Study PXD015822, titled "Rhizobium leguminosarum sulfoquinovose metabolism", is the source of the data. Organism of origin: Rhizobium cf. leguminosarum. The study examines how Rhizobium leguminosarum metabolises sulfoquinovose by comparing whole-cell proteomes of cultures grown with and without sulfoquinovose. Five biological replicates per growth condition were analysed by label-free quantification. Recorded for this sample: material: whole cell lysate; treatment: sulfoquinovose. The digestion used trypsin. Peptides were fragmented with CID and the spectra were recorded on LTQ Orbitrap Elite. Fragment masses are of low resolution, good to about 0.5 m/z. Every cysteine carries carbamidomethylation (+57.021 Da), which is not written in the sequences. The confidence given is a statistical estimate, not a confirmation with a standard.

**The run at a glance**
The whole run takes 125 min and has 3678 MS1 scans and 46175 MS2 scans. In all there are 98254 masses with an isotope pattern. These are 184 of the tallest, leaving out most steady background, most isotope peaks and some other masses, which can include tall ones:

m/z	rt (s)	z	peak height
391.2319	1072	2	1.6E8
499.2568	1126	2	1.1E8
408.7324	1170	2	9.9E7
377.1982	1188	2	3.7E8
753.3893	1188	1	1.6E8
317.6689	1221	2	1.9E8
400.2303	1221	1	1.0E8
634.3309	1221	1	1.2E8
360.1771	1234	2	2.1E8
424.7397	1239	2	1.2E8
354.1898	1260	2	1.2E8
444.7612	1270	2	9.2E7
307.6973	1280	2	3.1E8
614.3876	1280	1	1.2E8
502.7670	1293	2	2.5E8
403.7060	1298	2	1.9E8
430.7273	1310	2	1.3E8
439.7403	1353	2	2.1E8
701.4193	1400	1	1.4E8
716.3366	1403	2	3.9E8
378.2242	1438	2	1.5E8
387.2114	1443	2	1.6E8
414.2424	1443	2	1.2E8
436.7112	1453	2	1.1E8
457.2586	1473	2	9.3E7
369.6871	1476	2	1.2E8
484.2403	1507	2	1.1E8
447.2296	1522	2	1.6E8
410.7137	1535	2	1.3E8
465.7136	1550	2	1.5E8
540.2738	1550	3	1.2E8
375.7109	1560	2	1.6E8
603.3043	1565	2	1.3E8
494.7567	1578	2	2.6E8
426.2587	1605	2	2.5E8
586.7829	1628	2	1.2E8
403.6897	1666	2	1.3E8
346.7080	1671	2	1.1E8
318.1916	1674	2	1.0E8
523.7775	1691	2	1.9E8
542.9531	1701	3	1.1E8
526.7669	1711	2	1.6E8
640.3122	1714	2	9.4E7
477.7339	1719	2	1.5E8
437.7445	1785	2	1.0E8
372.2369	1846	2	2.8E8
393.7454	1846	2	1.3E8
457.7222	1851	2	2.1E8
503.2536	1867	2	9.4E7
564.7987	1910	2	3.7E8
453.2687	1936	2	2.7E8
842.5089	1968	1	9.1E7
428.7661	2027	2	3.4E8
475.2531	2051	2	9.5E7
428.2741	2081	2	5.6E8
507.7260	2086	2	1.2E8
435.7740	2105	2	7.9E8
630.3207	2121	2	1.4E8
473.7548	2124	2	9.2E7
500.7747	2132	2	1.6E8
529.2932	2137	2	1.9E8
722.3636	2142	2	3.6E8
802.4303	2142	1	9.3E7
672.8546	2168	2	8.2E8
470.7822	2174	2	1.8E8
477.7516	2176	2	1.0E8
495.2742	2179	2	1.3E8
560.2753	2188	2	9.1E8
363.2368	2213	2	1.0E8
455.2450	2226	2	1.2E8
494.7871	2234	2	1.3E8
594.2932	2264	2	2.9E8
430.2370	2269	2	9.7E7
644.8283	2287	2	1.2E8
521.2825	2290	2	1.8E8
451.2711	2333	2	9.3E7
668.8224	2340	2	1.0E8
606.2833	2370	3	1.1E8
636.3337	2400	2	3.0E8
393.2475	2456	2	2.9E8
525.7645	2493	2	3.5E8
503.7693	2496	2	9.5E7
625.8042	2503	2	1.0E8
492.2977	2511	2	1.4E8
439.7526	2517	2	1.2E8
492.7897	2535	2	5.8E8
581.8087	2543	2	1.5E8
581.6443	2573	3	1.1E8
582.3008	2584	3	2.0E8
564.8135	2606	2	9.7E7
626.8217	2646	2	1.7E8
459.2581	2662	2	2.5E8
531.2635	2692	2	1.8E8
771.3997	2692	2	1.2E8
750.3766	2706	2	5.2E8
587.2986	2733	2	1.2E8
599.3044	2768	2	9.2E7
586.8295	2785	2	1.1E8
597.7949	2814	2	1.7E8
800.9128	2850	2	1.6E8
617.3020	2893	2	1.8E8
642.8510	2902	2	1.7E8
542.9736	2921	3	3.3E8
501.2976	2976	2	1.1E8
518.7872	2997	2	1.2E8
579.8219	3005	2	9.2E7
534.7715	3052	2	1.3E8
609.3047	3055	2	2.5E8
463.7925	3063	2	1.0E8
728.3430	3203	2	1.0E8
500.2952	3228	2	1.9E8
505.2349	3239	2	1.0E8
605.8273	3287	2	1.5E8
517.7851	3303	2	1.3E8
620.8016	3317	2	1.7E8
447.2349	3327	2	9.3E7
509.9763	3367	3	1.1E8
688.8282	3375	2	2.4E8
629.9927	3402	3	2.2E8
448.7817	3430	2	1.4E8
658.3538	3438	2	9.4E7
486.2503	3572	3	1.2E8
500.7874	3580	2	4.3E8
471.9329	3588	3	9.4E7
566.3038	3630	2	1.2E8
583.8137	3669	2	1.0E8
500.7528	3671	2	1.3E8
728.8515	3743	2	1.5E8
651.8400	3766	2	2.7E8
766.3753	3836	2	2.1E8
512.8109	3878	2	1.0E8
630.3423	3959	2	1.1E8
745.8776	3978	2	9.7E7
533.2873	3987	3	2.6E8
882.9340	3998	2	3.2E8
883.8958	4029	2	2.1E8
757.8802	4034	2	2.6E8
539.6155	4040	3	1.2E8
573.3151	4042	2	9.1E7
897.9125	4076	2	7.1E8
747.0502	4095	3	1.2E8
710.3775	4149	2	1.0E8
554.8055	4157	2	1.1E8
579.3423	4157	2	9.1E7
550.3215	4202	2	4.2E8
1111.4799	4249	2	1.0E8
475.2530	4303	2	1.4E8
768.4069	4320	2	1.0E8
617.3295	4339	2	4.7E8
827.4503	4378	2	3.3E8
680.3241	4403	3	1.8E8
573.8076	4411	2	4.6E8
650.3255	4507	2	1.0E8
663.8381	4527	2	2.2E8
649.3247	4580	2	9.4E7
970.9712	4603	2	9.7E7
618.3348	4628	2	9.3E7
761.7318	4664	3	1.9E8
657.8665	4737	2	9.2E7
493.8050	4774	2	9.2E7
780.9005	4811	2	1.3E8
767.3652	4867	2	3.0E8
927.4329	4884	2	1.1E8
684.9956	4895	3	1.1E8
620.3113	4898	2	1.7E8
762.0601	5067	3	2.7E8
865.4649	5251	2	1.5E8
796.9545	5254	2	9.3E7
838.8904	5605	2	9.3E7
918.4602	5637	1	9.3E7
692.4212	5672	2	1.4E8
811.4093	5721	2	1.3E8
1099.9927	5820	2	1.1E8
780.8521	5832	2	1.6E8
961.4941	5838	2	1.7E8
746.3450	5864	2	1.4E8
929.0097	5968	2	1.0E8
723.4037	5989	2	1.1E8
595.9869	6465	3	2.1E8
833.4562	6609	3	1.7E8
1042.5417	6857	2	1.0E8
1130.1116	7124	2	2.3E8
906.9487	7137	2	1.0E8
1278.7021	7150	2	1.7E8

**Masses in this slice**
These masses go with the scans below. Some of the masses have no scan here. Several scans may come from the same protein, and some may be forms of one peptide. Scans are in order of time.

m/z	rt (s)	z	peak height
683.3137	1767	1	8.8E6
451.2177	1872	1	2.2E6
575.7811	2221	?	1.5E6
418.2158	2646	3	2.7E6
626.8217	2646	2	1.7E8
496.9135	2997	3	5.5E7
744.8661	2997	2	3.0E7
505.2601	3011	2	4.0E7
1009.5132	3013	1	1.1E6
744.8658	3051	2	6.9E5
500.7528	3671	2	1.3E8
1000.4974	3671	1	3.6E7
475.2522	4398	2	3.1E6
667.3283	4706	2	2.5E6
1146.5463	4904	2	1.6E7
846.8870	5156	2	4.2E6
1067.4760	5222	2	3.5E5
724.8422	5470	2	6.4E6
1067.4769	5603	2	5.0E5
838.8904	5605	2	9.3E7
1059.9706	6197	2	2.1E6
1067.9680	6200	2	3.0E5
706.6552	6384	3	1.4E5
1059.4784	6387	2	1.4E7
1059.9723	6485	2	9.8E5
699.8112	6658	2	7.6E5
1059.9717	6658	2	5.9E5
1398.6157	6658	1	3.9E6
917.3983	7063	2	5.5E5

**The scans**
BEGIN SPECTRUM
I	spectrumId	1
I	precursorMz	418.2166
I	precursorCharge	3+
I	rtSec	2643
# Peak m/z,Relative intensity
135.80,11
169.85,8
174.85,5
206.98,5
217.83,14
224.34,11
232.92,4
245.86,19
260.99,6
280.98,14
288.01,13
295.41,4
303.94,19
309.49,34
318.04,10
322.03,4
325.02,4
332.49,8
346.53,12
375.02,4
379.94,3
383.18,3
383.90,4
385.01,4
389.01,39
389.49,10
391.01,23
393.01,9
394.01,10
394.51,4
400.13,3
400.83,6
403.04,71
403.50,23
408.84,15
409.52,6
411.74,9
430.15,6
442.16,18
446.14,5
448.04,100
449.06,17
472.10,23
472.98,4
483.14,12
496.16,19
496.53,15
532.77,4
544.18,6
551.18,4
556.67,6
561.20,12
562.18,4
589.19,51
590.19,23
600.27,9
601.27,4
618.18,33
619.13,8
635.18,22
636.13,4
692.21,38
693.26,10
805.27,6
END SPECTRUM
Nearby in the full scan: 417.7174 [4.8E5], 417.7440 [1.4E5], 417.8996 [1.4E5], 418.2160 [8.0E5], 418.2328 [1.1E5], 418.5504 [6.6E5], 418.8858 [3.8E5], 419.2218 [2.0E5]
Top candidate: DKEVYGICLR
Probability correct: 99%
Other candidates: n/a
From: Sugar ABC transporter substrate-binding protein (HLI17_24965, A0A7Y2W7J9, Rhizobium laguerreae)
Labelled peaks: 288.01 -> y2; 309.49 -> y5^2; 318.04 -> b5^2; 346.53 -> b6^2; 391.01 -> y6^2; 403.04 -> b7^2; 430.15 -> y3-H2O; 448.04 -> y3; 449.06 -> y3+i; 472.10 -> b4; 472.98 -> b4+i; 483.14 -> b8^2; 496.16 -> y8-H2O^2; 544.18 -> y4-NH3; 561.20 -> y4; 562.18 -> y4+i; 618.18 -> y5; 619.13 -> y5+i; 635.18 -> b5; 636.13 -> b5+i; 692.21 -> b6; 693.26 -> b6+i; 805.27 -> b7

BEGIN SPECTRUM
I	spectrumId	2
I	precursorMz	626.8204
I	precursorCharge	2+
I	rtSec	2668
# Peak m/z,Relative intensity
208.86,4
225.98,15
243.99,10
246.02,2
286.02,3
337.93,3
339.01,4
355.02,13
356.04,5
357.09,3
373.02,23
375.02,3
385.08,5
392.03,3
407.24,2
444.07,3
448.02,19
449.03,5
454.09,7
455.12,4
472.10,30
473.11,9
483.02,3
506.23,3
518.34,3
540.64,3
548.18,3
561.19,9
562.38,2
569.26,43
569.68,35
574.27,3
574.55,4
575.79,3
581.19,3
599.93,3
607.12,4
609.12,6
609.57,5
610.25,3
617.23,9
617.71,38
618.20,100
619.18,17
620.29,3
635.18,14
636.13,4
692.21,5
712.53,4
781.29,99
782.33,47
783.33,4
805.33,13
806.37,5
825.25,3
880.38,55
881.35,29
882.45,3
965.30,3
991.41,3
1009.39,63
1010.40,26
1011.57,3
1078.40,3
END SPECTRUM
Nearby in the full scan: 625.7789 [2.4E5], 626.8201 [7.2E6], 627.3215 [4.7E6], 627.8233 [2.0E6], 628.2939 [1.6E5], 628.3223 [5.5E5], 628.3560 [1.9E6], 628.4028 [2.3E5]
Same neutral mass as scan 1, in a different charge state and at about the same time. Recurring here: that scan's b4, b5, b6, b7, y3, y4 and y5.
Top candidate: DKEVYGICLR
Probability correct: 99%
Other candidates: n/a
From: Sugar ABC transporter substrate-binding protein (HLI17_24965, A0A7Y2W7J9, Rhizobium laguerreae)
Labelled peaks: 225.98 -> b2-H2O; 243.99 -> b2; 355.02 -> b3-H2O; 373.02 -> b3; 444.07 -> a4; 448.02 -> y3; 449.03 -> y3+i; 454.09 -> b4-H2O; 472.10 -> b4; 473.11 -> b4+i; 561.19 -> y4; 562.38 -> y4+i; 569.26 -> y9^2; 617.23 -> b5-H2O; 617.71 -> prec-H2O^2; 618.20 -> y5; 619.18 -> y5+i; 635.18 -> b5; 636.13 -> b5+i; 692.21 -> b6; 781.29 -> y6; 782.33 -> y6+i; 805.33 -> b7; 806.37 -> b7+i; 880.38 -> y7; 881.35 -> y7+i; 965.30 -> b8; 991.41 -> y8-H2O; 1009.39 -> y8; 1010.40 -> y8+i; 1078.40 -> b9

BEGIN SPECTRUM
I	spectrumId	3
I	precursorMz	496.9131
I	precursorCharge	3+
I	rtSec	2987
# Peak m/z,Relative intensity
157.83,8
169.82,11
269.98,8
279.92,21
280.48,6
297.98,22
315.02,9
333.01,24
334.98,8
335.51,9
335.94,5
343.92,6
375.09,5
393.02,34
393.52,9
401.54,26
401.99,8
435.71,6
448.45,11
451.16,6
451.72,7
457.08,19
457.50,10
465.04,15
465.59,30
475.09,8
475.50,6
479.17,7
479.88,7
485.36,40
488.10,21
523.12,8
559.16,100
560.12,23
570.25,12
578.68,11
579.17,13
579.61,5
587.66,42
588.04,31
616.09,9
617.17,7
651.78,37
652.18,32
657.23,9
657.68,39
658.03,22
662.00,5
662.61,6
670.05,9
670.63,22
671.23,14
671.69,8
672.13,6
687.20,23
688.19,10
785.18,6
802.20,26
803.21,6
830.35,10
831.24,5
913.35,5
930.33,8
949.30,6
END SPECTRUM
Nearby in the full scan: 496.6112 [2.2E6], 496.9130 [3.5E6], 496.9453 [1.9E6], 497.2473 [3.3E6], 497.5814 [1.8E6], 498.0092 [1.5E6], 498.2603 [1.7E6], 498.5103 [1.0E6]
Top candidate: WKPQFDQPEWK
Probability correct: 99%
Other candidates: n/a
From: Sugar ABC transporter substrate-binding protein (HLI17_24965, A0A7Y2W7J9, Rhizobium laguerreae)
Labelled peaks: 297.98 -> b2-NH3; 315.02 -> b2; 333.01 -> y2; 401.54 -> y6^2 or b6^2; 457.08 -> b7-NH3^2 or b7-H2O^2; 465.59 -> b7^2; 475.09 -> y7^2; 523.12 -> b4-NH3; 559.16 -> y4; 560.12 -> y4+i; 578.68 -> b9^2 or y9-H2O^2; 587.66 -> y9^2; 651.78 -> y10^2; 687.20 -> y5 or b5; 802.20 -> y6 or b6; 930.33 -> b7; 949.30 -> y7

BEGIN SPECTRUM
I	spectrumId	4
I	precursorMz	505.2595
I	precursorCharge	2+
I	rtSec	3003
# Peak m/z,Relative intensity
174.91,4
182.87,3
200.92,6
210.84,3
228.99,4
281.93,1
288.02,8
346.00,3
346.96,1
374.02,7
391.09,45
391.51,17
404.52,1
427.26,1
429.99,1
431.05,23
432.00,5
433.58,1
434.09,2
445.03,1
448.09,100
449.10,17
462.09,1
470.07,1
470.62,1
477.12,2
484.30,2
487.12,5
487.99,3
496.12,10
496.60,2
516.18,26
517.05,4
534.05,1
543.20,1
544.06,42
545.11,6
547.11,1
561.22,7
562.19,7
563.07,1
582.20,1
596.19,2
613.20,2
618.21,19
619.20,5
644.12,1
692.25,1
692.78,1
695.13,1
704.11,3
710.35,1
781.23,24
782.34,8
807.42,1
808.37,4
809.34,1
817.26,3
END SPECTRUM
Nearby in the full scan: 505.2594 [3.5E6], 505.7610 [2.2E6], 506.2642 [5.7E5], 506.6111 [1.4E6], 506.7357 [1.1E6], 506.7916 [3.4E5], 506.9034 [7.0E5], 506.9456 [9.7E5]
Relative to scan 2, the neutral mass is about 243.12 Da lighter. Shared peaks include scan 2's y3, y4, y5 and y6. Shifted by that mass: scan 2's b4 to 228.99 (b2 here), b6 to 449.10 (b4 here), b7 to 562.19 (b5 here).
Top candidate: EVYGICLR
Probability correct: 99%
Other candidates: n/a
From: Sugar ABC transporter substrate-binding protein (HLI17_24965, A0A7Y2W7J9, Rhizobium laguerreae)
Labelled peaks: 174.91 -> y1; 200.92 -> a2; 210.84 -> b2-H2O; 228.99 -> b2; 288.02 -> y2; 374.02 -> b3-H2O; 391.09 -> y6^2; 431.05 -> b4-H2O or y3-NH3; 448.09 -> y3; 449.10 -> b4; 496.12 -> prec-H2O^2; 561.22 -> y4; 562.19 -> b5; 563.07 -> b5+i; 618.21 -> y5; 619.20 -> y5+i; 704.11 -> b6-H2O; 781.23 -> y6; 782.34 -> y6+i; 817.26 -> b7-H2O

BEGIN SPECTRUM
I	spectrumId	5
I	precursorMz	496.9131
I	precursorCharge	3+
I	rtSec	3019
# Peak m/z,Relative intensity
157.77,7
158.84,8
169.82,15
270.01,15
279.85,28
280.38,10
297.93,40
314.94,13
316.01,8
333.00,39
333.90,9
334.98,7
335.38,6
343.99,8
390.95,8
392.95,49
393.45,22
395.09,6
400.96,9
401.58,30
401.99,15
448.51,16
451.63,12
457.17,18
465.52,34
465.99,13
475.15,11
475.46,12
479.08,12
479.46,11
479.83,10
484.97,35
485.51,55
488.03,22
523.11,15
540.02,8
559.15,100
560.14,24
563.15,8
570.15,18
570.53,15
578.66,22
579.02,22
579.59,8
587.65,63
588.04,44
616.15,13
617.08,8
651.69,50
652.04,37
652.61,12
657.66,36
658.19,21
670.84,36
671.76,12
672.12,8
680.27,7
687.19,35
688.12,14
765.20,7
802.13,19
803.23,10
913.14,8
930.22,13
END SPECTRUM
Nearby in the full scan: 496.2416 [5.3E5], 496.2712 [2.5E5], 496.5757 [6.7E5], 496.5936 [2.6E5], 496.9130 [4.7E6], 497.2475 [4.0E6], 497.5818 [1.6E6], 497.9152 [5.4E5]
Same precursor as scan 3. Recurring here: that scan's b7, b7^2, y2, y4, y7^2, y9^2 and y10^2.
Top candidate: WKPQFDQPEWK
Probability correct: 99%
Other candidates: n/a
From: Sugar ABC transporter substrate-binding protein (HLI17_24965, A0A7Y2W7J9, Rhizobium laguerreae)
Labelled peaks: 314.94 -> b2 or y2-H2O; 333.00 -> y2; 343.99 -> y5^2 or b5^2; 395.09 -> b3-NH3; 401.58 -> b6^2 or y6^2; 465.52 -> b7^2; 475.15 -> y7^2; 523.11 -> b4-NH3; 540.02 -> b4; 559.15 -> y4; 560.14 -> y4+i; 578.66 -> b9^2 or y9-H2O^2; 587.65 -> y9^2; 651.69 -> y10^2; 672.12 -> b10^2; 687.19 -> y5 or b5; 802.13 -> y6 or b6; 930.22 -> b7

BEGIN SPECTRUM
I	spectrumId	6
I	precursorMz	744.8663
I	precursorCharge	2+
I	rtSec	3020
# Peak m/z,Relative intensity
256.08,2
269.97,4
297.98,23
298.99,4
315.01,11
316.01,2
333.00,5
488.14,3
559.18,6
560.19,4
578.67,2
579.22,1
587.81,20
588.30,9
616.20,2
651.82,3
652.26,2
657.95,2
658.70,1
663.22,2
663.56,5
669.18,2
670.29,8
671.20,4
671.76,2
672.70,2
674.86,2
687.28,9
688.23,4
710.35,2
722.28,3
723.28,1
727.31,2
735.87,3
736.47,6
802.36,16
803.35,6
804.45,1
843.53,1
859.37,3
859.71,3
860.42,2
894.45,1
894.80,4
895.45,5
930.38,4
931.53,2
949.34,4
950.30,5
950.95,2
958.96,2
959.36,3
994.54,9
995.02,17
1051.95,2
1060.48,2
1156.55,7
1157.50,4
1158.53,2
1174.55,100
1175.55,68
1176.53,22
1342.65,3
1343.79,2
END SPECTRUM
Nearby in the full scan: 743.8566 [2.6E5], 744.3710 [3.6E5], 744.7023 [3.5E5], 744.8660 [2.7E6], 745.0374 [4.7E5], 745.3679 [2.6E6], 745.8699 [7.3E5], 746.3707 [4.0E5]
Same neutral mass as scan 3, in a different charge state. Recurring here: that scan's b2, b7, y2, y4, y7, y9^2 and y10^2.
Top candidate: WKPQFDQPEWK
Probability correct: 99%
Other candidates: n/a
From: Sugar ABC transporter substrate-binding protein (HLI17_24965, A0A7Y2W7J9, Rhizobium laguerreae)
Labelled peaks: 297.98 -> b2-NH3; 315.01 -> b2; 333.00 -> y2; 559.18 -> y4; 587.81 -> y9^2; 651.82 -> y10^2; 687.28 -> y5 or b5; 735.87 -> prec-H2O^2; 802.36 -> y6 or b6; 930.38 -> b7; 931.53 -> b7+i; 949.34 -> y7; 1174.55 -> y9; 1175.55 -> y9+i; 1342.65 -> b10; 1343.79 -> b10+i

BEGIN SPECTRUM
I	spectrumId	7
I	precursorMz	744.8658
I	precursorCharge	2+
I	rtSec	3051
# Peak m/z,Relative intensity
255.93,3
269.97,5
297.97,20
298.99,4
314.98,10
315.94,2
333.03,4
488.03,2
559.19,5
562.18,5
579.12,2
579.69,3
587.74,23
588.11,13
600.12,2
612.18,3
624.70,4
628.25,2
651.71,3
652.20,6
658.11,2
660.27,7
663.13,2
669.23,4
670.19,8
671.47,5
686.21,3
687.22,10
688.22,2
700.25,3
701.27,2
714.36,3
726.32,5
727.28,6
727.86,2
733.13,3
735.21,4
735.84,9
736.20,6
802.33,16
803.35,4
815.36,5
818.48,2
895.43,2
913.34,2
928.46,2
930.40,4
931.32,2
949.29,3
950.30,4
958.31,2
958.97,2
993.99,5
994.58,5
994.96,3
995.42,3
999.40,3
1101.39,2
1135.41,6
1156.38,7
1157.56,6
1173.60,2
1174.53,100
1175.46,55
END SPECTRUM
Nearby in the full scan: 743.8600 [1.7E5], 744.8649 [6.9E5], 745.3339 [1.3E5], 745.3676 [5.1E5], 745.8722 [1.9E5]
The same neutral mass as scan 3, at another charge. The peaks in common include that scan's b2, b7, y2, y4, y7, y9^2 and y10^2.
Top candidate: WKPQFDQPEWK
Probability correct: 99%
Other candidates: n/a
From: Sugar ABC transporter substrate-binding protein (HLI17_24965, A0A7Y2W7J9, Rhizobium laguerreae)
Labelled peaks: 297.97 -> b2-NH3; 314.98 -> b2; 333.03 -> y2; 559.19 -> y4; 587.74 -> y9^2; 651.71 -> y10^2; 687.22 -> y5 or b5; 735.84 -> prec-H2O^2; 802.33 -> b6 or y6; 913.34 -> b7-NH3; 930.40 -> b7; 949.29 -> y7; 999.40 -> a8; 1174.53 -> y9; 1175.46 -> y9+i

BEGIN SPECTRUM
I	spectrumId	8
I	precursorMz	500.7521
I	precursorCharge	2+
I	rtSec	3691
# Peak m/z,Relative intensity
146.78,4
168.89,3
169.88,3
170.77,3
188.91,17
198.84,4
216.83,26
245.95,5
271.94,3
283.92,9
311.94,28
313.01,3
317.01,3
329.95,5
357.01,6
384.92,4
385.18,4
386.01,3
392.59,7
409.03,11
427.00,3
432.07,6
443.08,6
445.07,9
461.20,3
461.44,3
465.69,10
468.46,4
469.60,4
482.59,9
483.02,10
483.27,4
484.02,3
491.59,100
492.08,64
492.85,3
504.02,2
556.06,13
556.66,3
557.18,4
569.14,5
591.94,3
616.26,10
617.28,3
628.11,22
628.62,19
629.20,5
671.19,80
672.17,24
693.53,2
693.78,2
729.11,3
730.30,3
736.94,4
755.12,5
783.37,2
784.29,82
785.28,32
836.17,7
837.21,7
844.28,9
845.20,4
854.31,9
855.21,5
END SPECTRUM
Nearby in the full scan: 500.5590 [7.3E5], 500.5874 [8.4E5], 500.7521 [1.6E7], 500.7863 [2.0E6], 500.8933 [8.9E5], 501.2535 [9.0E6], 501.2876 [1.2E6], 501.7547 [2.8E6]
Top candidate: DTLDFYVK
Probability correct: 99%
Other candidates: n/a
From: Sugar ABC transporter substrate-binding protein (HLI17_24965, A0A7Y2W7J9, Rhizobium laguerreae)
Labelled peaks: 188.91 -> a2; 216.83 -> b2; 311.94 -> b3-H2O; 329.95 -> b3; 392.59 -> y6^2; 409.03 -> y3; 427.00 -> b4-H2O; 443.08 -> y7^2; 445.07 -> b4; 491.59 -> prec-H2O^2; 556.06 -> y4; 671.19 -> y5; 672.17 -> y5+i; 755.12 -> b6; 784.29 -> y6; 785.28 -> y6+i; 836.17 -> b7-H2O; 854.31 -> b7; 855.21 -> b7+i

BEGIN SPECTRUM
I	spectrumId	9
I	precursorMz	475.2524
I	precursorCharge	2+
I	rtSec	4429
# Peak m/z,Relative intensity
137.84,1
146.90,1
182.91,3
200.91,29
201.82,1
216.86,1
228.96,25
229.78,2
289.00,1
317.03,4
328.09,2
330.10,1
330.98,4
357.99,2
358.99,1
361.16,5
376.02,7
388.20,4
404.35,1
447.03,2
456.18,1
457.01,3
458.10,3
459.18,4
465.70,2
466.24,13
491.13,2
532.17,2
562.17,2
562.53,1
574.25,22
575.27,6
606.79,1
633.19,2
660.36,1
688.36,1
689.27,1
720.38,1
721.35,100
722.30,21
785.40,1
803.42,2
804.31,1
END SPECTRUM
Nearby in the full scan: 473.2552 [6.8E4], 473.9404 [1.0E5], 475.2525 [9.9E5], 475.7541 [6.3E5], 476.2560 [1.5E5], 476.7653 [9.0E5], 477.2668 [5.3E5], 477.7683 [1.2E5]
Top candidate: DLFDAAGLK
Probability correct: 99%
Other candidates: n/a
From: Sugar ABC transporter substrate-binding protein (HLI17_24965, A0A7Y2W7J9, Rhizobium laguerreae)
Labelled peaks: 200.91 -> a2; 228.96 -> b2; 317.03 -> y3; 361.16 -> y7^2; 376.02 -> b3; 388.20 -> y4; 459.18 -> y5; 466.24 -> prec-H2O^2; 574.25 -> y6; 575.27 -> y6+i; 633.19 -> b6; 721.35 -> y7; 722.30 -> y7+i; 803.42 -> b8; 804.31 -> b8+i

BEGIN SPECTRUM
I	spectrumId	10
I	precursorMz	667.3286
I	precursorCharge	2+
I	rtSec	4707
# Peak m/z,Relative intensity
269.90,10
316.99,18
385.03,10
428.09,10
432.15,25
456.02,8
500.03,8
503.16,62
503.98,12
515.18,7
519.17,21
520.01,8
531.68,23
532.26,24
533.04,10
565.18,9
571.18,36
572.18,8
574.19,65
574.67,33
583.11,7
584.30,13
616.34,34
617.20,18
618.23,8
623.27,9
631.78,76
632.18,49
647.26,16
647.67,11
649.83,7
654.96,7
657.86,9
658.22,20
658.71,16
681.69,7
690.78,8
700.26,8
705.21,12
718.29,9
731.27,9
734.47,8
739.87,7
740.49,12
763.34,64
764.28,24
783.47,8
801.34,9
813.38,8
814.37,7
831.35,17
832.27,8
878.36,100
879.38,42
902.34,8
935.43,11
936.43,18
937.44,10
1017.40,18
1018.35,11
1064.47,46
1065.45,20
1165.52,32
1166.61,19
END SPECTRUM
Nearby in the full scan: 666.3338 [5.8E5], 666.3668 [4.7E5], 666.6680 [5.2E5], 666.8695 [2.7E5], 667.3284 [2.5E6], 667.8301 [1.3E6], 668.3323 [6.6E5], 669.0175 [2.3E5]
Top candidate: APTWDFIADAAR
Probability correct: 99%
Other candidates: n/a
From: Sugar ABC transporter substrate-binding protein (HLI17_24965, A0A7Y2W7J9, Rhizobium laguerreae)
Labelled peaks: 316.99 -> y3; 428.09 -> a4; 432.15 -> y4; 456.02 -> b4; 503.16 -> y5; 503.98 -> y5+i; 571.18 -> b5; 572.18 -> b5+i; 583.11 -> y10^2; 616.34 -> y6; 631.78 -> y11^2; 658.22 -> prec-H2O^2; 700.26 -> b6-H2O; 718.29 -> b6; 763.34 -> y7; 764.28 -> y7+i; 813.38 -> b7-H2O; 831.35 -> b7; 832.27 -> b7+i; 878.36 -> y8; 879.38 -> y8+i; 902.34 -> b8; 1017.40 -> b9; 1018.35 -> b9+i; 1064.47 -> y9; 1065.45 -> y9+i; 1165.52 -> y10; 1166.61 -> y10+i

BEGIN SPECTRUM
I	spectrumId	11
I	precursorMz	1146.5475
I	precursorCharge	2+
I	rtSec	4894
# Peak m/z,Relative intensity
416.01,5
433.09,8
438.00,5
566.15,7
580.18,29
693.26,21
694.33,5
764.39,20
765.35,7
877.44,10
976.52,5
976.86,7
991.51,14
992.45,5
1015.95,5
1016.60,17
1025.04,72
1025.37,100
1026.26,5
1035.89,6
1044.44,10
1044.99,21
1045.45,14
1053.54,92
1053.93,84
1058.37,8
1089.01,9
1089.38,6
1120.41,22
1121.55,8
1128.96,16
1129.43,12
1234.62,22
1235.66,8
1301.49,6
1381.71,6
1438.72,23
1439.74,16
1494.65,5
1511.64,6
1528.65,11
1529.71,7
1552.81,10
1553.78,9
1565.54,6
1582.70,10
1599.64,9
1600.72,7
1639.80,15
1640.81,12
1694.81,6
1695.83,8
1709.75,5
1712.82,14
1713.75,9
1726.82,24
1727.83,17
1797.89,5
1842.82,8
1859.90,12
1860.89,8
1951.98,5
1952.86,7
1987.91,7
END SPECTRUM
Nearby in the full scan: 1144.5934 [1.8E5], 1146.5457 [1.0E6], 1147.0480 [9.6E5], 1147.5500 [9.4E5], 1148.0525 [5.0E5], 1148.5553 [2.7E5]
Top candidate: DAGPPGASSNGFNENLALFQTGK
Probability correct: 99%
Other candidates: n/a
From: Sugar ABC transporter substrate-binding protein (HLI17_24965, A0A7Y2W7J9, Rhizobium laguerreae)
Labelled peaks: 433.09 -> y4; 566.15 -> b7; 580.18 -> y5; 693.26 -> y6; 694.33 -> y6+i; 764.39 -> y7; 765.35 -> y7+i; 877.44 -> y8; 976.52 -> y19^2; 991.51 -> y9; 992.45 -> y9+i; 1015.95 -> y20-H2O^2; 1025.37 -> y20^2; 1053.54 -> y21^2; 1058.37 -> b12; 1089.01 -> y22^2; 1234.62 -> y11; 1235.66 -> y11+i; 1301.49 -> b14; 1381.71 -> y12; 1438.72 -> y13; 1439.74 -> y13+i; 1511.64 -> b16-NH3; 1528.65 -> b16; 1529.71 -> b16+i; 1552.81 -> y14; 1553.78 -> y14+i; 1582.70 -> b17-NH3; 1599.64 -> b17; 1600.72 -> b17+i; 1639.80 -> y15; 1640.81 -> y15+i; 1694.81 -> b18-H2O; 1695.83 -> b18-NH3; 1709.75 -> y16-NH3; 1712.82 -> b18; 1713.75 -> b18+i; 1726.82 -> y16; 1727.83 -> y16+i; 1797.89 -> y17; 1842.82 -> b19-NH3; 1859.90 -> b19; 1860.89 -> b19+i; 1951.98 -> y19; 1952.86 -> y19+i; 1987.91 -> b20

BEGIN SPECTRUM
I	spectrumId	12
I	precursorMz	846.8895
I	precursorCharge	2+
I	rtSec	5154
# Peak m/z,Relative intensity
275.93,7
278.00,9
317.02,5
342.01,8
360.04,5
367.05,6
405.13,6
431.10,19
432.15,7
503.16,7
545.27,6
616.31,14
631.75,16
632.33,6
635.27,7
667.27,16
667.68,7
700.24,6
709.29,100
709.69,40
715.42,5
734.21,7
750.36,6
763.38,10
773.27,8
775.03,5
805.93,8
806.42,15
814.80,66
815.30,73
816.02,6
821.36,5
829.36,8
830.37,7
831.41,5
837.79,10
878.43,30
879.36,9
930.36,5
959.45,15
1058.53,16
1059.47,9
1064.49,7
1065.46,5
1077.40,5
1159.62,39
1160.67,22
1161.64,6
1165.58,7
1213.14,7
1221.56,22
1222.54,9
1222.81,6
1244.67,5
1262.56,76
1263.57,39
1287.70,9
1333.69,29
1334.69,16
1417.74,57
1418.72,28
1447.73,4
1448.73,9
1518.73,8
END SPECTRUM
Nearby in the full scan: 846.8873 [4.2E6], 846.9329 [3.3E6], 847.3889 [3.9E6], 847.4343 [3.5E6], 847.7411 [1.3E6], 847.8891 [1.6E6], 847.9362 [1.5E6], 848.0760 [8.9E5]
Relative to scan 10, the neutral mass is about 359.12 Da heavier. Shared peaks include that scan's y4, y5, y6, y7, y8, y9, y10 and y11^2. Moved by the same mass: scan 10's b4 to 815.30 (b7 here), b5 to 930.36 (b8 here), b6 to 1077.40 (b9 here).
Top candidate: M[+15.9949]PDAPTWDFIADAAR
Probability correct: 99%
Other candidates: n/a
From: Sugar ABC transporter substrate-binding protein (HLI17_24965, A0A7Y2W7J9, Rhizobium laguerreae)
Labelled peaks: 317.02 -> y3; 342.01 -> b3-H2O; 360.04 -> b3; 431.10 -> b4; 432.15 -> y4; 503.16 -> y5; 616.31 -> y6; 631.75 -> y11^2; 667.27 -> y12^2; 763.38 -> y7; 773.27 -> y14^2; 815.30 -> b7; 837.79 -> prec-H2O^2; 878.43 -> y8; 879.36 -> y8+i; 930.36 -> b8; 1064.49 -> y9; 1065.46 -> y9+i; 1077.40 -> b9; 1165.58 -> y10; 1244.67 -> y11-H2O; 1262.56 -> y11; 1263.57 -> y11+i; 1333.69 -> y12; 1334.69 -> y12+i; 1447.73 -> b13; 1448.73 -> y13; 1518.73 -> b14

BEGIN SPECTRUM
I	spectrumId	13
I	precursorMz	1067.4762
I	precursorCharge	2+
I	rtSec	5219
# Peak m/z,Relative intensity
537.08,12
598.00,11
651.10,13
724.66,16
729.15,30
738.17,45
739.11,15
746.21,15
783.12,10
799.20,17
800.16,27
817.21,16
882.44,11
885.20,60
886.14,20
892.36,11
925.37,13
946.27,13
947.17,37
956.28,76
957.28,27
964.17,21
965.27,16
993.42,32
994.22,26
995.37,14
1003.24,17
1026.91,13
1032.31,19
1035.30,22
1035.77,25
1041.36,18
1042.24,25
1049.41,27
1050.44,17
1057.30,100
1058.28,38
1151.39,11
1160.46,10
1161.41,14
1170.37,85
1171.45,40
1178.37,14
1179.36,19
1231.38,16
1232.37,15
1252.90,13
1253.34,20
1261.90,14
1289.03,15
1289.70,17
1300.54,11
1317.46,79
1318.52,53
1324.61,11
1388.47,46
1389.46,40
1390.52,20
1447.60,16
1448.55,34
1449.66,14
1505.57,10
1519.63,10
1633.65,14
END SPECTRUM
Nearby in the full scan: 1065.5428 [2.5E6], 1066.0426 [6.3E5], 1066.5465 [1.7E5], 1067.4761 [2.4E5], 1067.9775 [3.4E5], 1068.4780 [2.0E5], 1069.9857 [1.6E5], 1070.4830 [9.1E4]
Top candidate: AGWGENMAFLTAM[+15.9949]SNSFGAR
Probability correct: 99%
Other candidates: n/a
From: Sugar ABC transporter substrate-binding protein (HLI17_24965, A0A7Y2W7J9, Rhizobium laguerreae)
Labelled peaks: 537.08 -> y5; 598.00 -> b6-NH3; 651.10 -> y6; 729.15 -> b7-NH3; 738.17 -> y7; 739.11 -> y7+i; 746.21 -> b7; 799.20 -> b8-H2O; 800.16 -> b8-NH3; 817.21 -> b8; 885.20 -> y8; 886.14 -> y8+i; 946.27 -> b9-H2O; 947.17 -> b9-NH3; 956.28 -> y9; 957.28 -> y9+i; 964.17 -> b9; 965.27 -> b9+i; 1003.24 -> y18^2; 1057.30 -> y10; 1160.46 -> b11-H2O; 1161.41 -> b11-NH3; 1170.37 -> y11; 1171.45 -> y11+i; 1178.37 -> b11; 1231.38 -> b12-H2O; 1317.46 -> y12; 1318.52 -> y12+i; 1388.47 -> y13; 1389.46 -> y13+i; 1519.63 -> y14; 1633.65 -> y15

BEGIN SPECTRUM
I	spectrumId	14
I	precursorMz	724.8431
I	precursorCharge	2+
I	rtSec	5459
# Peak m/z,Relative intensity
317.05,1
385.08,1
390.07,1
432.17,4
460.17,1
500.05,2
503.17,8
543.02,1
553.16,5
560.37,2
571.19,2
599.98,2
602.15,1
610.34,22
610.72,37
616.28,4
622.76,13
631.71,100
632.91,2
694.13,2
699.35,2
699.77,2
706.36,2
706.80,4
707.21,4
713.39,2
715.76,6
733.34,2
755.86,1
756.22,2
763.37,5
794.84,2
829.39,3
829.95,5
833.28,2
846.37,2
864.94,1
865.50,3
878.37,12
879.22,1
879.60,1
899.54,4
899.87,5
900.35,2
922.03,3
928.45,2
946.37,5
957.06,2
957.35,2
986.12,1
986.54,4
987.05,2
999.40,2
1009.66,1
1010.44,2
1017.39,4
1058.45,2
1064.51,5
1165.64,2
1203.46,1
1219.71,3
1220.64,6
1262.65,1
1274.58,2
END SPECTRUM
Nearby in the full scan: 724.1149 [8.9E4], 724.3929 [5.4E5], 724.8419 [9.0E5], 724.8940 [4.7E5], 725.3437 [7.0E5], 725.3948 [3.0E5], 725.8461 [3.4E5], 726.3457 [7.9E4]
Against scan 10, the neutral mass is about 115.03 Da heavier. Shared peaks include that scan's y4, y5, y6, y7, y8, y9 and y11^2. Shifted by that mass: that scan's b4 to 571.19 (b5 here), b6 to 833.28 (b7 here), b7 to 946.37 (b8 here), b8 to 1017.39 (b9 here).
Top candidate: DAPTWDFIADAAR
Probability correct: 99%
Other candidates: n/a
From: Sugar ABC transporter substrate-binding protein (HLI17_24965, A0A7Y2W7J9, Rhizobium laguerreae)
Labelled peaks: 432.17 -> y4; 503.17 -> y5; 553.16 -> b5-H2O; 571.19 -> b5; 616.28 -> y6; 622.76 -> y11-H2O^2; 631.71 -> y11^2; 715.76 -> prec-H2O^2; 763.37 -> y7; 833.28 -> b7; 878.37 -> y8; 879.22 -> y8+i; 946.37 -> b8; 1017.39 -> b9; 1064.51 -> y9; 1274.58 -> b12

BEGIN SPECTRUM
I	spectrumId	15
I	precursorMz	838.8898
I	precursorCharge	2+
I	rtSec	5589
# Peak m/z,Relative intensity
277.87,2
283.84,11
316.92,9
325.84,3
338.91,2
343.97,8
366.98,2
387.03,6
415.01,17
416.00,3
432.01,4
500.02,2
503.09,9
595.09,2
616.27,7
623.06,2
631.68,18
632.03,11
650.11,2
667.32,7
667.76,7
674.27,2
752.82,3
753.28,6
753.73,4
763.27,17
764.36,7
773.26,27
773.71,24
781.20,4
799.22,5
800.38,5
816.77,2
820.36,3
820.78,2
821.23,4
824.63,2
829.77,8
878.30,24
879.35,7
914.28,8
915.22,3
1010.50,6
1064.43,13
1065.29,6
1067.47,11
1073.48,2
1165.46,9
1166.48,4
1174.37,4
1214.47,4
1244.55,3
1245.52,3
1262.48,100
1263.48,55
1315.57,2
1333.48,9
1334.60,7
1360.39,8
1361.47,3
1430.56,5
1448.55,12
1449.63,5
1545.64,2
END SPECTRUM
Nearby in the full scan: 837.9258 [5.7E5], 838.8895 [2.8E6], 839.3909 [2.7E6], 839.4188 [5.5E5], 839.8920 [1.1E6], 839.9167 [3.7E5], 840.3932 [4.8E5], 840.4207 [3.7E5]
Against scan 12, the neutral mass is about 16.00 Da lighter. The peaks in common include scan 12's y9, y10, y11, y11^2, y12, y12^2, y13 and y14^2. Moved by the same mass: that scan's b3 to 343.97, b4 to 415.01, b7 to 799.22, b8 to 914.28.
Top candidate: MPDAPTWDFIADAAR
Probability correct: 99%
Other candidates: n/a
From: Sugar ABC transporter substrate-binding protein (HLI17_24965, A0A7Y2W7J9, Rhizobium laguerreae)
Labelled peaks: 316.92 -> y3; 325.84 -> b3-H2O; 343.97 -> b3; 387.03 -> a4; 415.01 -> b4; 416.00 -> b4+i; 432.01 -> y4; 503.09 -> y5; 595.09 -> b6-H2O; 616.27 -> y6; 631.68 -> y11^2; 667.32 -> y12^2; 763.27 -> y7; 764.36 -> y7+i; 773.26 -> y14^2; 781.20 -> b7-H2O; 799.22 -> b7; 829.77 -> prec-H2O^2; 878.30 -> y8; 879.35 -> y8+i; 914.28 -> b8; 915.22 -> b8+i; 1064.43 -> y9; 1065.29 -> y9+i; 1165.46 -> y10; 1166.48 -> y10+i; 1174.37 -> b10; 1244.55 -> y11-H2O; 1262.48 -> y11; 1263.48 -> y11+i; 1315.57 -> y12-H2O; 1333.48 -> y12; 1334.60 -> y12+i; 1360.39 -> b12; 1361.47 -> b12+i; 1430.56 -> y13-H2O; 1448.55 -> y13; 1449.63 -> y13+i; 1545.64 -> y14

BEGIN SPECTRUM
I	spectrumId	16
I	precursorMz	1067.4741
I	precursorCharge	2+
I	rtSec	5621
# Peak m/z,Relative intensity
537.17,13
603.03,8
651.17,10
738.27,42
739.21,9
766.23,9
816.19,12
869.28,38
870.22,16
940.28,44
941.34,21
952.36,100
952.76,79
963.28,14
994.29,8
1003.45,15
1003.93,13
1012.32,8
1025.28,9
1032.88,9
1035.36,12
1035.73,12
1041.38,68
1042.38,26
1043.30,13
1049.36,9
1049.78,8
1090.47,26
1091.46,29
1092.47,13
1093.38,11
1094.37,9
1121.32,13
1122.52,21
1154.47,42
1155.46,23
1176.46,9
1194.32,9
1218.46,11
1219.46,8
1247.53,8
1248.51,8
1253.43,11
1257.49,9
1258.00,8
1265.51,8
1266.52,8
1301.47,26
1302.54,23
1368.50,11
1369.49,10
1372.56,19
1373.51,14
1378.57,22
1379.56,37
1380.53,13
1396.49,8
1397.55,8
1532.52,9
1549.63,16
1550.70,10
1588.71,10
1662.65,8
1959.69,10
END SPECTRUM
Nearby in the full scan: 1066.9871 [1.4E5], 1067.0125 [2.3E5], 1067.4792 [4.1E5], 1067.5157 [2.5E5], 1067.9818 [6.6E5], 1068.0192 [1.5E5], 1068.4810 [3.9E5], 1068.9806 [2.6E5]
Same precursor as scan 13, but 7 min later. A modification may sit on another residue here, which would move the fragments between the two sites. Recurring here: that scan's y5, y6, y7 and y18^2.
Top candidate: AGWGENM[+15.9949]AFLTAMSNSFGAR
Probability correct: 99%
Other candidates: n/a
From: Sugar ABC transporter substrate-binding protein (HLI17_24965, A0A7Y2W7J9, Rhizobium laguerreae)
Labelled peaks: 537.17 -> y5; 651.17 -> y6; 738.27 -> y7; 739.21 -> y7+i; 816.19 -> b8-NH3; 869.28 -> y8; 870.22 -> y8+i; 940.28 -> y9; 941.34 -> y9+i; 952.36 -> a9; 963.28 -> b9-NH3; 1003.45 -> y18^2; 1041.38 -> y10; 1042.38 -> y10+i; 1154.47 -> y11; 1155.46 -> y11+i; 1176.46 -> b11-H2O; 1194.32 -> b11; 1247.53 -> b12-H2O; 1265.51 -> b12; 1301.47 -> y12; 1302.54 -> y12+i; 1368.50 -> a13; 1372.56 -> y13; 1373.51 -> y13+i; 1378.57 -> b13-H2O; 1379.56 -> b13-NH3; 1380.53 -> b13-NH3+i; 1396.49 -> b13; 1397.55 -> b13+i; 1959.69 -> b19

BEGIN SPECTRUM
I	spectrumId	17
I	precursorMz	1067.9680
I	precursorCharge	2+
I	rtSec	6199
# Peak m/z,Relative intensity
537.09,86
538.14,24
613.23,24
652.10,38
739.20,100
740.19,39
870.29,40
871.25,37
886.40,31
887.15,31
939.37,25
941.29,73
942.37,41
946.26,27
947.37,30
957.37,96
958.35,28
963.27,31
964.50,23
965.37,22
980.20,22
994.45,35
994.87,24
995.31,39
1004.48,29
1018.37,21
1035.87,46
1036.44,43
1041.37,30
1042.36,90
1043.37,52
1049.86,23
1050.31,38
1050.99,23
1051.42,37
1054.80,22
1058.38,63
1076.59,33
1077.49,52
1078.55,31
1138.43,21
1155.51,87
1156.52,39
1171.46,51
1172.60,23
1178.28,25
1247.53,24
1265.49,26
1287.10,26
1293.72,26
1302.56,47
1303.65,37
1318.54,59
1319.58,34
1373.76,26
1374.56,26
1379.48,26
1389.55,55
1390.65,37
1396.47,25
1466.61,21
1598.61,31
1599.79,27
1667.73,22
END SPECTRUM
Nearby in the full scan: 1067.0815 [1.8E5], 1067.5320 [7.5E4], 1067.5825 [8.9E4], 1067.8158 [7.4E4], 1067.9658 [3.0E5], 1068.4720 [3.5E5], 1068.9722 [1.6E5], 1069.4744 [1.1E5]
Top candidate: AGWGENMAFLTAM[+15.9949]SN[+0.9840]SFGAR
Probability correct: 60%
Other candidates: AGWGENM[+15.9949]AFLTAMSN[+0.9840]SFGAR (25%)
From: Sugar ABC transporter substrate-binding protein (HLI17_24965, A0A7Y2W7J9, Rhizobium laguerreae)
Labelled peaks for the leading candidate: 537.09 -> y5; 538.14 -> y5+i; 652.10 -> y6; 739.20 -> y7; 740.19 -> y7+i; 886.40 -> y8; 939.37 -> y9-H2O; 946.26 -> b9-H2O; 957.37 -> y9; 958.35 -> y9+i; 994.87 -> y18-H2O^2; 1058.38 -> y10; 1077.49 -> b10; 1078.55 -> b10+i; 1171.46 -> y11; 1172.60 -> y11+i; 1318.54 -> y12; 1319.58 -> y12+i; 1379.48 -> b13-NH3; 1389.55 -> y13; 1390.65 -> y13+i; 1396.47 -> b13; 1466.61 -> b14-NH3; 1598.61 -> b15; 1599.79 -> b15+i

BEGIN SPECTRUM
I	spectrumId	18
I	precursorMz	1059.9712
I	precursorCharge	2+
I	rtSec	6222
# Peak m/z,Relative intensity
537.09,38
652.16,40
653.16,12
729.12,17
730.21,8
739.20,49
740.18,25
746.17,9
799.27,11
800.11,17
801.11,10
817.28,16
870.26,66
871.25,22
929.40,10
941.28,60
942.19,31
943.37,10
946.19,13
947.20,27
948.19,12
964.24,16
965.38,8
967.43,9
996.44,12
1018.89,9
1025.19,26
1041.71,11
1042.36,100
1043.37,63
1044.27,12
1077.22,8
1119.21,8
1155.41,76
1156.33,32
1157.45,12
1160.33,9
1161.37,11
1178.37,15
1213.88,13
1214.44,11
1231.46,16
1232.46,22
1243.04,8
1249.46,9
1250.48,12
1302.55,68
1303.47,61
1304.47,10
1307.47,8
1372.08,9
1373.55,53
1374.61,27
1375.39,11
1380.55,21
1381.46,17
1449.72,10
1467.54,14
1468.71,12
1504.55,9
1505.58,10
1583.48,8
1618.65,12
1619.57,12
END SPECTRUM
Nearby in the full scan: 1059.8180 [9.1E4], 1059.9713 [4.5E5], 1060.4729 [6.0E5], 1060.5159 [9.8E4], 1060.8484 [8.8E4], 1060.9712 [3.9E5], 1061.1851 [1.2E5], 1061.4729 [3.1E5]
Against scan 13, this peptide measures about 15.01 Da lighter. The peaks in common include that scan's b7, b8, b9, b11 and y5. Shifted by that mass: that scan's y8 to 870.26, y9 to 941.28, y10 to 1042.36, y11 to 1155.41, y12 to 1302.55.
Top candidate: AGWGENMAFLTAMSN[+0.9840]SFGAR
Probability correct: 95%
Other candidates: n/a
From: Sugar ABC transporter substrate-binding protein (HLI17_24965, A0A7Y2W7J9, Rhizobium laguerreae)
Labelled peaks: 537.09 -> y5; 652.16 -> y6; 653.16 -> y6+i; 729.12 -> b7-NH3; 730.21 -> b7-NH3+i; 739.20 -> y7; 740.18 -> y7+i; 746.17 -> b7; 799.27 -> b8-H2O; 800.11 -> b8-NH3; 801.11 -> b8-NH3+i; 817.28 -> b8; 870.26 -> y8; 871.25 -> y8+i; 941.28 -> y9; 942.19 -> y9+i; 946.19 -> b9-H2O; 947.20 -> b9-NH3; 948.19 -> b9-NH3+i; 964.24 -> b9; 965.38 -> b9+i; 1042.36 -> y10; 1043.37 -> y10+i; 1077.22 -> b10; 1155.41 -> y11; 1156.33 -> y11+i; 1160.33 -> b11-H2O; 1161.37 -> b11-NH3; 1178.37 -> b11; 1231.46 -> b12-H2O; 1232.46 -> b12-NH3; 1249.46 -> b12; 1302.55 -> y12; 1303.47 -> y12+i; 1373.55 -> y13; 1374.61 -> y13+i; 1380.55 -> b13; 1381.46 -> b13+i; 1467.54 -> b14; 1468.71 -> b14+i; 1504.55 -> y14; 1505.58 -> y14+i; 1618.65 -> y15; 1619.57 -> y15+i

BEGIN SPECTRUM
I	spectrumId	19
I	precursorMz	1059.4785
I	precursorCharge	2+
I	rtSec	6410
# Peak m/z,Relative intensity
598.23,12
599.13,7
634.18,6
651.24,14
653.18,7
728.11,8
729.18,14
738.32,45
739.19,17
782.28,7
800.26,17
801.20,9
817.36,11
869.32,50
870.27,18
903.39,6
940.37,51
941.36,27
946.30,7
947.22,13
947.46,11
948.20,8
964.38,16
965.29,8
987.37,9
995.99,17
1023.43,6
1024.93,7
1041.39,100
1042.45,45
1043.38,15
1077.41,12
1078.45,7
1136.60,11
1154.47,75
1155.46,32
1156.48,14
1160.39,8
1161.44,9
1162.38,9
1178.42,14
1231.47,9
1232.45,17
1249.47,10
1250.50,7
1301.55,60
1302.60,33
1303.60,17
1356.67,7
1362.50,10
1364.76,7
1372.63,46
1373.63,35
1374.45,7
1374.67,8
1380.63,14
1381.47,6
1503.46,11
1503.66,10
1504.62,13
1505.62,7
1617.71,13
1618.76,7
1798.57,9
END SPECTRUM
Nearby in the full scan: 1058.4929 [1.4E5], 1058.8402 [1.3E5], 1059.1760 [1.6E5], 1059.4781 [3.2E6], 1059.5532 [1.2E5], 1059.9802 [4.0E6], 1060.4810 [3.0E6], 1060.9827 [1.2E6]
Relative to scan 18, the neutral mass is about 0.99 Da lighter. The peaks in common include that scan's b8, b9, b10, b11, b12 and b13.
Top candidate: AGWGENMAFLTAMSNSFGAR
Probability correct: 99%
Other candidates: n/a
From: Sugar ABC transporter substrate-binding protein (HLI17_24965, A0A7Y2W7J9, Rhizobium laguerreae)
Labelled peaks: 598.23 -> b6-NH3; 634.18 -> y6-NH3; 651.24 -> y6; 728.11 -> b7-H2O; 729.18 -> b7-NH3; 738.32 -> y7; 739.19 -> y7+i; 800.26 -> b8-NH3; 801.20 -> b8-NH3+i; 817.36 -> b8; 869.32 -> y8; 870.27 -> y8+i; 940.37 -> y9; 941.36 -> y9+i; 946.30 -> b9-H2O; 947.22 -> b9-NH3; 964.38 -> b9; 965.29 -> b9+i; 1023.43 -> y10-H2O; 1041.39 -> y10; 1042.45 -> y10+i; 1077.41 -> b10; 1078.45 -> b10+i; 1154.47 -> y11; 1155.46 -> y11+i; 1160.39 -> b11-H2O; 1161.44 -> b11-NH3; 1178.42 -> b11; 1231.47 -> b12-H2O; 1232.45 -> b12-NH3; 1249.47 -> b12; 1250.50 -> b12+i; 1301.55 -> y12; 1302.60 -> y12+i; 1362.50 -> b13-H2O; 1372.63 -> y13; 1373.63 -> y13+i; 1380.63 -> b13; 1381.47 -> b13+i; 1503.66 -> y14; 1617.71 -> y15; 1618.76 -> y15+i

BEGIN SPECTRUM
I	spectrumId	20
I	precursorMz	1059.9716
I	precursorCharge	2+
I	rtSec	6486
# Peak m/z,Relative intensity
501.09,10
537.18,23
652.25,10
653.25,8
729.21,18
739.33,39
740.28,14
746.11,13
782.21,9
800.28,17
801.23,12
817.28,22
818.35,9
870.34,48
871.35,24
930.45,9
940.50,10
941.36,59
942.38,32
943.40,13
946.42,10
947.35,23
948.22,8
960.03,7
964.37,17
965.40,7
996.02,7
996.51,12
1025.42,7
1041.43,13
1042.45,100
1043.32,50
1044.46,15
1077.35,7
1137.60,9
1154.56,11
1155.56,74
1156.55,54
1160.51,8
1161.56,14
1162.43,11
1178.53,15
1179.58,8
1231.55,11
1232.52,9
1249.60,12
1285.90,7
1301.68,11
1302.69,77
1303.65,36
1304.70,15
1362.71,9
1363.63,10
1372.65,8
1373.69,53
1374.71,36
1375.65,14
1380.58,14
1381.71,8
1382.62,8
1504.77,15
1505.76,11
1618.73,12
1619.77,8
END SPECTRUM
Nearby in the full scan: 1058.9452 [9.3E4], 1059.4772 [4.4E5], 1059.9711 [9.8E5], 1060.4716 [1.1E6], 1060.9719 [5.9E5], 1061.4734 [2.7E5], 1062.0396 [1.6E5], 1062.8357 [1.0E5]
Same precursor as scan 18, but 4 min later. Recurring here: that scan's y8, y9, y10, y11, y12, y13, y14 and y15.
Top candidate: AGWGENMAFLTAMSN[+0.9840]SFGAR
Probability correct: 98%
Other candidates: n/a
From: Sugar ABC transporter substrate-binding protein (HLI17_24965, A0A7Y2W7J9, Rhizobium laguerreae)
Labelled peaks: 501.09 -> b5; 537.18 -> y5; 652.25 -> y6; 729.21 -> b7-NH3; 739.33 -> y7; 740.28 -> y7+i; 800.28 -> b8-NH3; 817.28 -> b8; 818.35 -> b8+i; 870.34 -> y8; 871.35 -> y8+i; 941.36 -> y9; 942.38 -> y9+i; 946.42 -> b9-H2O; 947.35 -> b9-NH3; 948.22 -> b9-NH3+i; 964.37 -> b9; 965.40 -> b9+i; 996.02 -> y18^2; 1025.42 -> y10-NH3; 1042.45 -> y10; 1043.32 -> y10+i; 1077.35 -> b10; 1155.56 -> y11; 1156.55 -> y11+i; 1160.51 -> b11-H2O; 1161.56 -> b11-NH3; 1162.43 -> b11-NH3+i; 1178.53 -> b11; 1179.58 -> b11+i; 1231.55 -> b12-H2O; 1249.60 -> b12; 1302.69 -> y12; 1303.65 -> y12+i; 1363.63 -> b13-NH3; 1373.69 -> y13; 1374.71 -> y13+i; 1380.58 -> b13; 1381.71 -> b13+i; 1504.77 -> y14; 1505.76 -> y14+i; 1618.73 -> y15; 1619.77 -> y15+i

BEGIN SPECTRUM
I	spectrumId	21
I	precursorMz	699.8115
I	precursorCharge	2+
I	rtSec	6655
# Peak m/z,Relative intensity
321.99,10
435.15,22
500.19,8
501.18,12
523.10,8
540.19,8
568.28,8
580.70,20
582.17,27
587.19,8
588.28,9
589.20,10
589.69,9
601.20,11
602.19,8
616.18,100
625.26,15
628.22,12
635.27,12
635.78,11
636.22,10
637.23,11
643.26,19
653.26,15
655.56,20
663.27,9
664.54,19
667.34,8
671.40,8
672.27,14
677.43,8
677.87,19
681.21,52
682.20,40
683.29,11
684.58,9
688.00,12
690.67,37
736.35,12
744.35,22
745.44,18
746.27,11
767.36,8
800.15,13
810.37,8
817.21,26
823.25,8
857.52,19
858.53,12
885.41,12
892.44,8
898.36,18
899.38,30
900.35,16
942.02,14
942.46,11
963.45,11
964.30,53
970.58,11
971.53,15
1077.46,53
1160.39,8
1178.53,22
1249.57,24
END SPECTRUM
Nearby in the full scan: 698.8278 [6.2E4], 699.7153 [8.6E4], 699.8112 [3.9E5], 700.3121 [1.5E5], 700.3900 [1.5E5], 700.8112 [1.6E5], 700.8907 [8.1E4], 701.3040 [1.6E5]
Compared with scan 19, this peptide measures about 719.33 Da lighter. Shared peaks include scan 19's b8, b9, b10, b11 and b12. Moved by the same mass: scan 19's y10 to 321.99 (y3 here), y11 to 435.15 (y4 here), y12 to 582.17 (y5 here), y13 to 653.26 (y6 here), y15 to 898.36 (y8 here).
Top candidate: AGWGENMAFLTAM
Probability correct: 99%
Other candidates: n/a
From: Sugar ABC transporter substrate-binding protein (HLI17_24965, A0A7Y2W7J9, Rhizobium laguerreae)
Labelled peaks: 321.99 -> y3; 435.15 -> y4; 501.18 -> b5; 582.17 -> y5; 587.19 -> a6; 635.27 -> y6-H2O; 653.26 -> y6; 690.67 -> prec-H2O^2; 800.15 -> b8-NH3; 817.21 -> b8; 898.36 -> y8; 964.30 -> b9; 1077.46 -> b10; 1160.39 -> b11-H2O; 1178.53 -> b11; 1249.57 -> b12

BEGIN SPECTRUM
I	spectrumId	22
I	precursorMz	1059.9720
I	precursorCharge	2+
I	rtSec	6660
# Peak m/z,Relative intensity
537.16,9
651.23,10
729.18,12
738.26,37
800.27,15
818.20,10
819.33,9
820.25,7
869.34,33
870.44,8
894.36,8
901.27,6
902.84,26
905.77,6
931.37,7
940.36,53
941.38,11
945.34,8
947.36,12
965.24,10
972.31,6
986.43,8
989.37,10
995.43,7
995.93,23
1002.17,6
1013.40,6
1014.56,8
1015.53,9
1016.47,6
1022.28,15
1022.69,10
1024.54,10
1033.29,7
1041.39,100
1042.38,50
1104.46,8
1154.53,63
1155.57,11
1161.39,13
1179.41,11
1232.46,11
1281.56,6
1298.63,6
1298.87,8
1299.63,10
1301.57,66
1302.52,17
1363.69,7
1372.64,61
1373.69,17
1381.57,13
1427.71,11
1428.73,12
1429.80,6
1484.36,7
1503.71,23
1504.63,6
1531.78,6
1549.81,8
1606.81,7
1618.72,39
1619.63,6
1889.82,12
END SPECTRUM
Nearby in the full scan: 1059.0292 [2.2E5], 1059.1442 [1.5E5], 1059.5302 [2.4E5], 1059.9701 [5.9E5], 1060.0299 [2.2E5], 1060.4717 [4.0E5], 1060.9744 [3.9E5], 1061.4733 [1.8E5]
Same precursor as scan 20, but 3 min later. A modification may sit on another residue here, which would move the fragments between the two sites. Recurring here: that scan's y5, y15 and y18^2.
Top candidate: AGWGEN[+0.9840]MAFLTAMSNSFGAR
Probability correct: 98%
Other candidates: n/a
From: Sugar ABC transporter substrate-binding protein (HLI17_24965, A0A7Y2W7J9, Rhizobium laguerreae)
Labelled peaks: 537.16 -> y5; 651.23 -> y6; 729.18 -> b7-H2O; 738.26 -> y7; 800.27 -> b8-H2O; 818.20 -> b8; 869.34 -> y8; 870.44 -> y8+i; 902.84 -> y17^2; 940.36 -> y9; 941.38 -> y9+i; 947.36 -> b9-H2O; 965.24 -> b9; 995.93 -> y18^2; 1015.53 -> y19-H2O^2; 1024.54 -> y19^2; 1041.39 -> y10; 1042.38 -> y10+i; 1154.53 -> y11; 1155.57 -> y11+i; 1161.39 -> b11-H2O; 1179.41 -> b11; 1232.46 -> b12-H2O; 1301.57 -> y12; 1302.52 -> y12+i; 1363.69 -> b13-H2O; 1372.64 -> y13; 1373.69 -> y13+i; 1381.57 -> b13; 1503.71 -> y14; 1504.63 -> y14+i; 1618.72 -> y15; 1619.63 -> y15+i

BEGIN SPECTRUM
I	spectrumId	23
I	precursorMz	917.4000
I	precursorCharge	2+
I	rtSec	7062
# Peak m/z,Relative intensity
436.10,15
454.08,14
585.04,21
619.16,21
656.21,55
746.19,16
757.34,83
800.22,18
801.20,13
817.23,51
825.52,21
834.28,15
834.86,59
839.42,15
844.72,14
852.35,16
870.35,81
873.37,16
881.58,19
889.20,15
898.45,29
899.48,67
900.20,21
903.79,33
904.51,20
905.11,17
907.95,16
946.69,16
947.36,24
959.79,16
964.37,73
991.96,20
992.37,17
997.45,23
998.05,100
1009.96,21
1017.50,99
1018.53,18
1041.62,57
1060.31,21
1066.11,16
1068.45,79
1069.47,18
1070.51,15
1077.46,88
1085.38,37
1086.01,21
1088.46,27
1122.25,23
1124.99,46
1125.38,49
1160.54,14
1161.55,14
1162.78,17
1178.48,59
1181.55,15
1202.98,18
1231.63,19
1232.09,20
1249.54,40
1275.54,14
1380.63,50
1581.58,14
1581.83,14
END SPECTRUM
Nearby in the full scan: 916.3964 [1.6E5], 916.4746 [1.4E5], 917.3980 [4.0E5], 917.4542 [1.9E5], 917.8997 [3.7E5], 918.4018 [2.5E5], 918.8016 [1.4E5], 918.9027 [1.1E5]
Relative to scan 19, the neutral mass is about 284.16 Da lighter. The peaks in common include that scan's b8, b9, b10, b11, b12 and b13. Shifted by that mass: that scan's y7 to 454.08 (y4 here), y9 to 656.21 (y6 here), y10 to 757.34 (y7 here), y11 to 870.35 (y8 here), y12 to 1017.50 (y9 here).
Top candidate: AGWGENMAFLTAMSNSF
Probability correct: 99%
Other candidates: n/a
From: Sugar ABC transporter substrate-binding protein (HLI17_24965, A0A7Y2W7J9, Rhizobium laguerreae)
Labelled peaks: 454.08 -> y4; 656.21 -> y6; 746.19 -> b7; 757.34 -> y7; 800.22 -> b8-NH3; 817.23 -> b8; 852.35 -> y8-H2O; 870.35 -> y8; 947.36 -> b9-NH3; 964.37 -> b9; 1017.50 -> y9; 1018.53 -> y9+i; 1077.46 -> b10; 1088.46 -> y10; 1160.54 -> b11-H2O; 1161.55 -> b11-NH3; 1178.48 -> b11; 1231.63 -> b12-H2O; 1249.54 -> b12; 1380.63 -> b13; 1581.58 -> b15

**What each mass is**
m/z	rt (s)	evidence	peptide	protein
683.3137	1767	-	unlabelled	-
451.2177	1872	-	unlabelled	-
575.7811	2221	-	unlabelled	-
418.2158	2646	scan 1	DKEVYGICLR	Sugar ABC transporter substrate-binding protein (A0A7Y2W7J9)
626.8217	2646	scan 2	DKEVYGICLR	Sugar ABC transporter substrate-binding protein (A0A7Y2W7J9)
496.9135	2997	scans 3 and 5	WKPQFDQPEWK	Sugar ABC transporter substrate-binding protein (A0A7Y2W7J9)
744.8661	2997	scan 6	WKPQFDQPEWK	Sugar ABC transporter substrate-binding protein (A0A7Y2W7J9)
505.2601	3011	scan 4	EVYGICLR	Sugar ABC transporter substrate-binding protein (A0A7Y2W7J9)
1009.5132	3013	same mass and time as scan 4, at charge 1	EVYGICLR	Sugar ABC transporter substrate-binding protein (A0A7Y2W7J9)
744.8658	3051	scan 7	WKPQFDQPEWK	Sugar ABC transporter substrate-binding protein (A0A7Y2W7J9)
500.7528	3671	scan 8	DTLDFYVK	Sugar ABC transporter substrate-binding protein (A0A7Y2W7J9)
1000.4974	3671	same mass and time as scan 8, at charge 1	DTLDFYVK	Sugar ABC transporter substrate-binding protein (A0A7Y2W7J9)
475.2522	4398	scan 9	DLFDAAGLK	Sugar ABC transporter substrate-binding protein (A0A7Y2W7J9)
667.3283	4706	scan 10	APTWDFIADAAR	Sugar ABC transporter substrate-binding protein (A0A7Y2W7J9)
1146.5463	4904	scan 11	DAGPPGASSNGFNENLALFQTGK	Sugar ABC transporter substrate-binding protein (A0A7Y2W7J9)
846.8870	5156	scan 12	M[+15.9949]PDAPTWDFIADAAR	Sugar ABC transporter substrate-binding protein (A0A7Y2W7J9)
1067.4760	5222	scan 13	AGWGENMAFLTAM[+15.9949]SNSFGAR	Sugar ABC transporter substrate-binding protein (A0A7Y2W7J9)
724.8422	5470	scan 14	DAPTWDFIADAAR	Sugar ABC transporter substrate-binding protein (A0A7Y2W7J9)
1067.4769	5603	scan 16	AGWGENM[+15.9949]AFLTAMSNSFGAR	Sugar ABC transporter substrate-binding protein (A0A7Y2W7J9)
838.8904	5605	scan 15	MPDAPTWDFIADAAR	Sugar ABC transporter substrate-binding protein (A0A7Y2W7J9)
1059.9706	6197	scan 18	AGWGENMAFLTAMSN[+0.9840]SFGAR	Sugar ABC transporter substrate-binding protein (A0A7Y2W7J9)
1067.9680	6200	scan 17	AGWGENMAFLTAM[+15.9949]SN[+0.9840]SFGAR (site uncertain)	Sugar ABC transporter substrate-binding protein (A0A7Y2W7J9)
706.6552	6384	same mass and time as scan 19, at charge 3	AGWGENMAFLTAMSNSFGAR	Sugar ABC transporter substrate-binding protein (A0A7Y2W7J9)
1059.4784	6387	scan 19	AGWGENMAFLTAMSNSFGAR	Sugar ABC transporter substrate-binding protein (A0A7Y2W7J9)
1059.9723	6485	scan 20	AGWGENMAFLTAMSN[+0.9840]SFGAR	Sugar ABC transporter substrate-binding protein (A0A7Y2W7J9)
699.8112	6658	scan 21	AGWGENMAFLTAM	Sugar ABC transporter substrate-binding protein (A0A7Y2W7J9)
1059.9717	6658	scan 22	AGWGEN[+0.9840]MAFLTAMSNSFGAR	Sugar ABC transporter substrate-binding protein (A0A7Y2W7J9)
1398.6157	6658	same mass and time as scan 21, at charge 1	AGWGENMAFLTAM	Sugar ABC transporter substrate-binding protein (A0A7Y2W7J9)
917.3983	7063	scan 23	AGWGENMAFLTAMSNSF	Sugar ABC transporter substrate-binding protein (A0A7Y2W7J9)

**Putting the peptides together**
- Scans 1, 2, 3, 4, 5, 6, 7, 8, 9, 10, 11, 12, 13, 14, 15, 16, 17, 18, 19, 20, 21, 22 and 23: 12 peptides of Sugar ABC transporter substrate-binding protein (HLI17_24965, A0A7Y2W7J9, Rhizobium laguerreae). These scans cover residues 144-167, 173-182, 185-204, 210-228 and 232-254 of its 436 residues.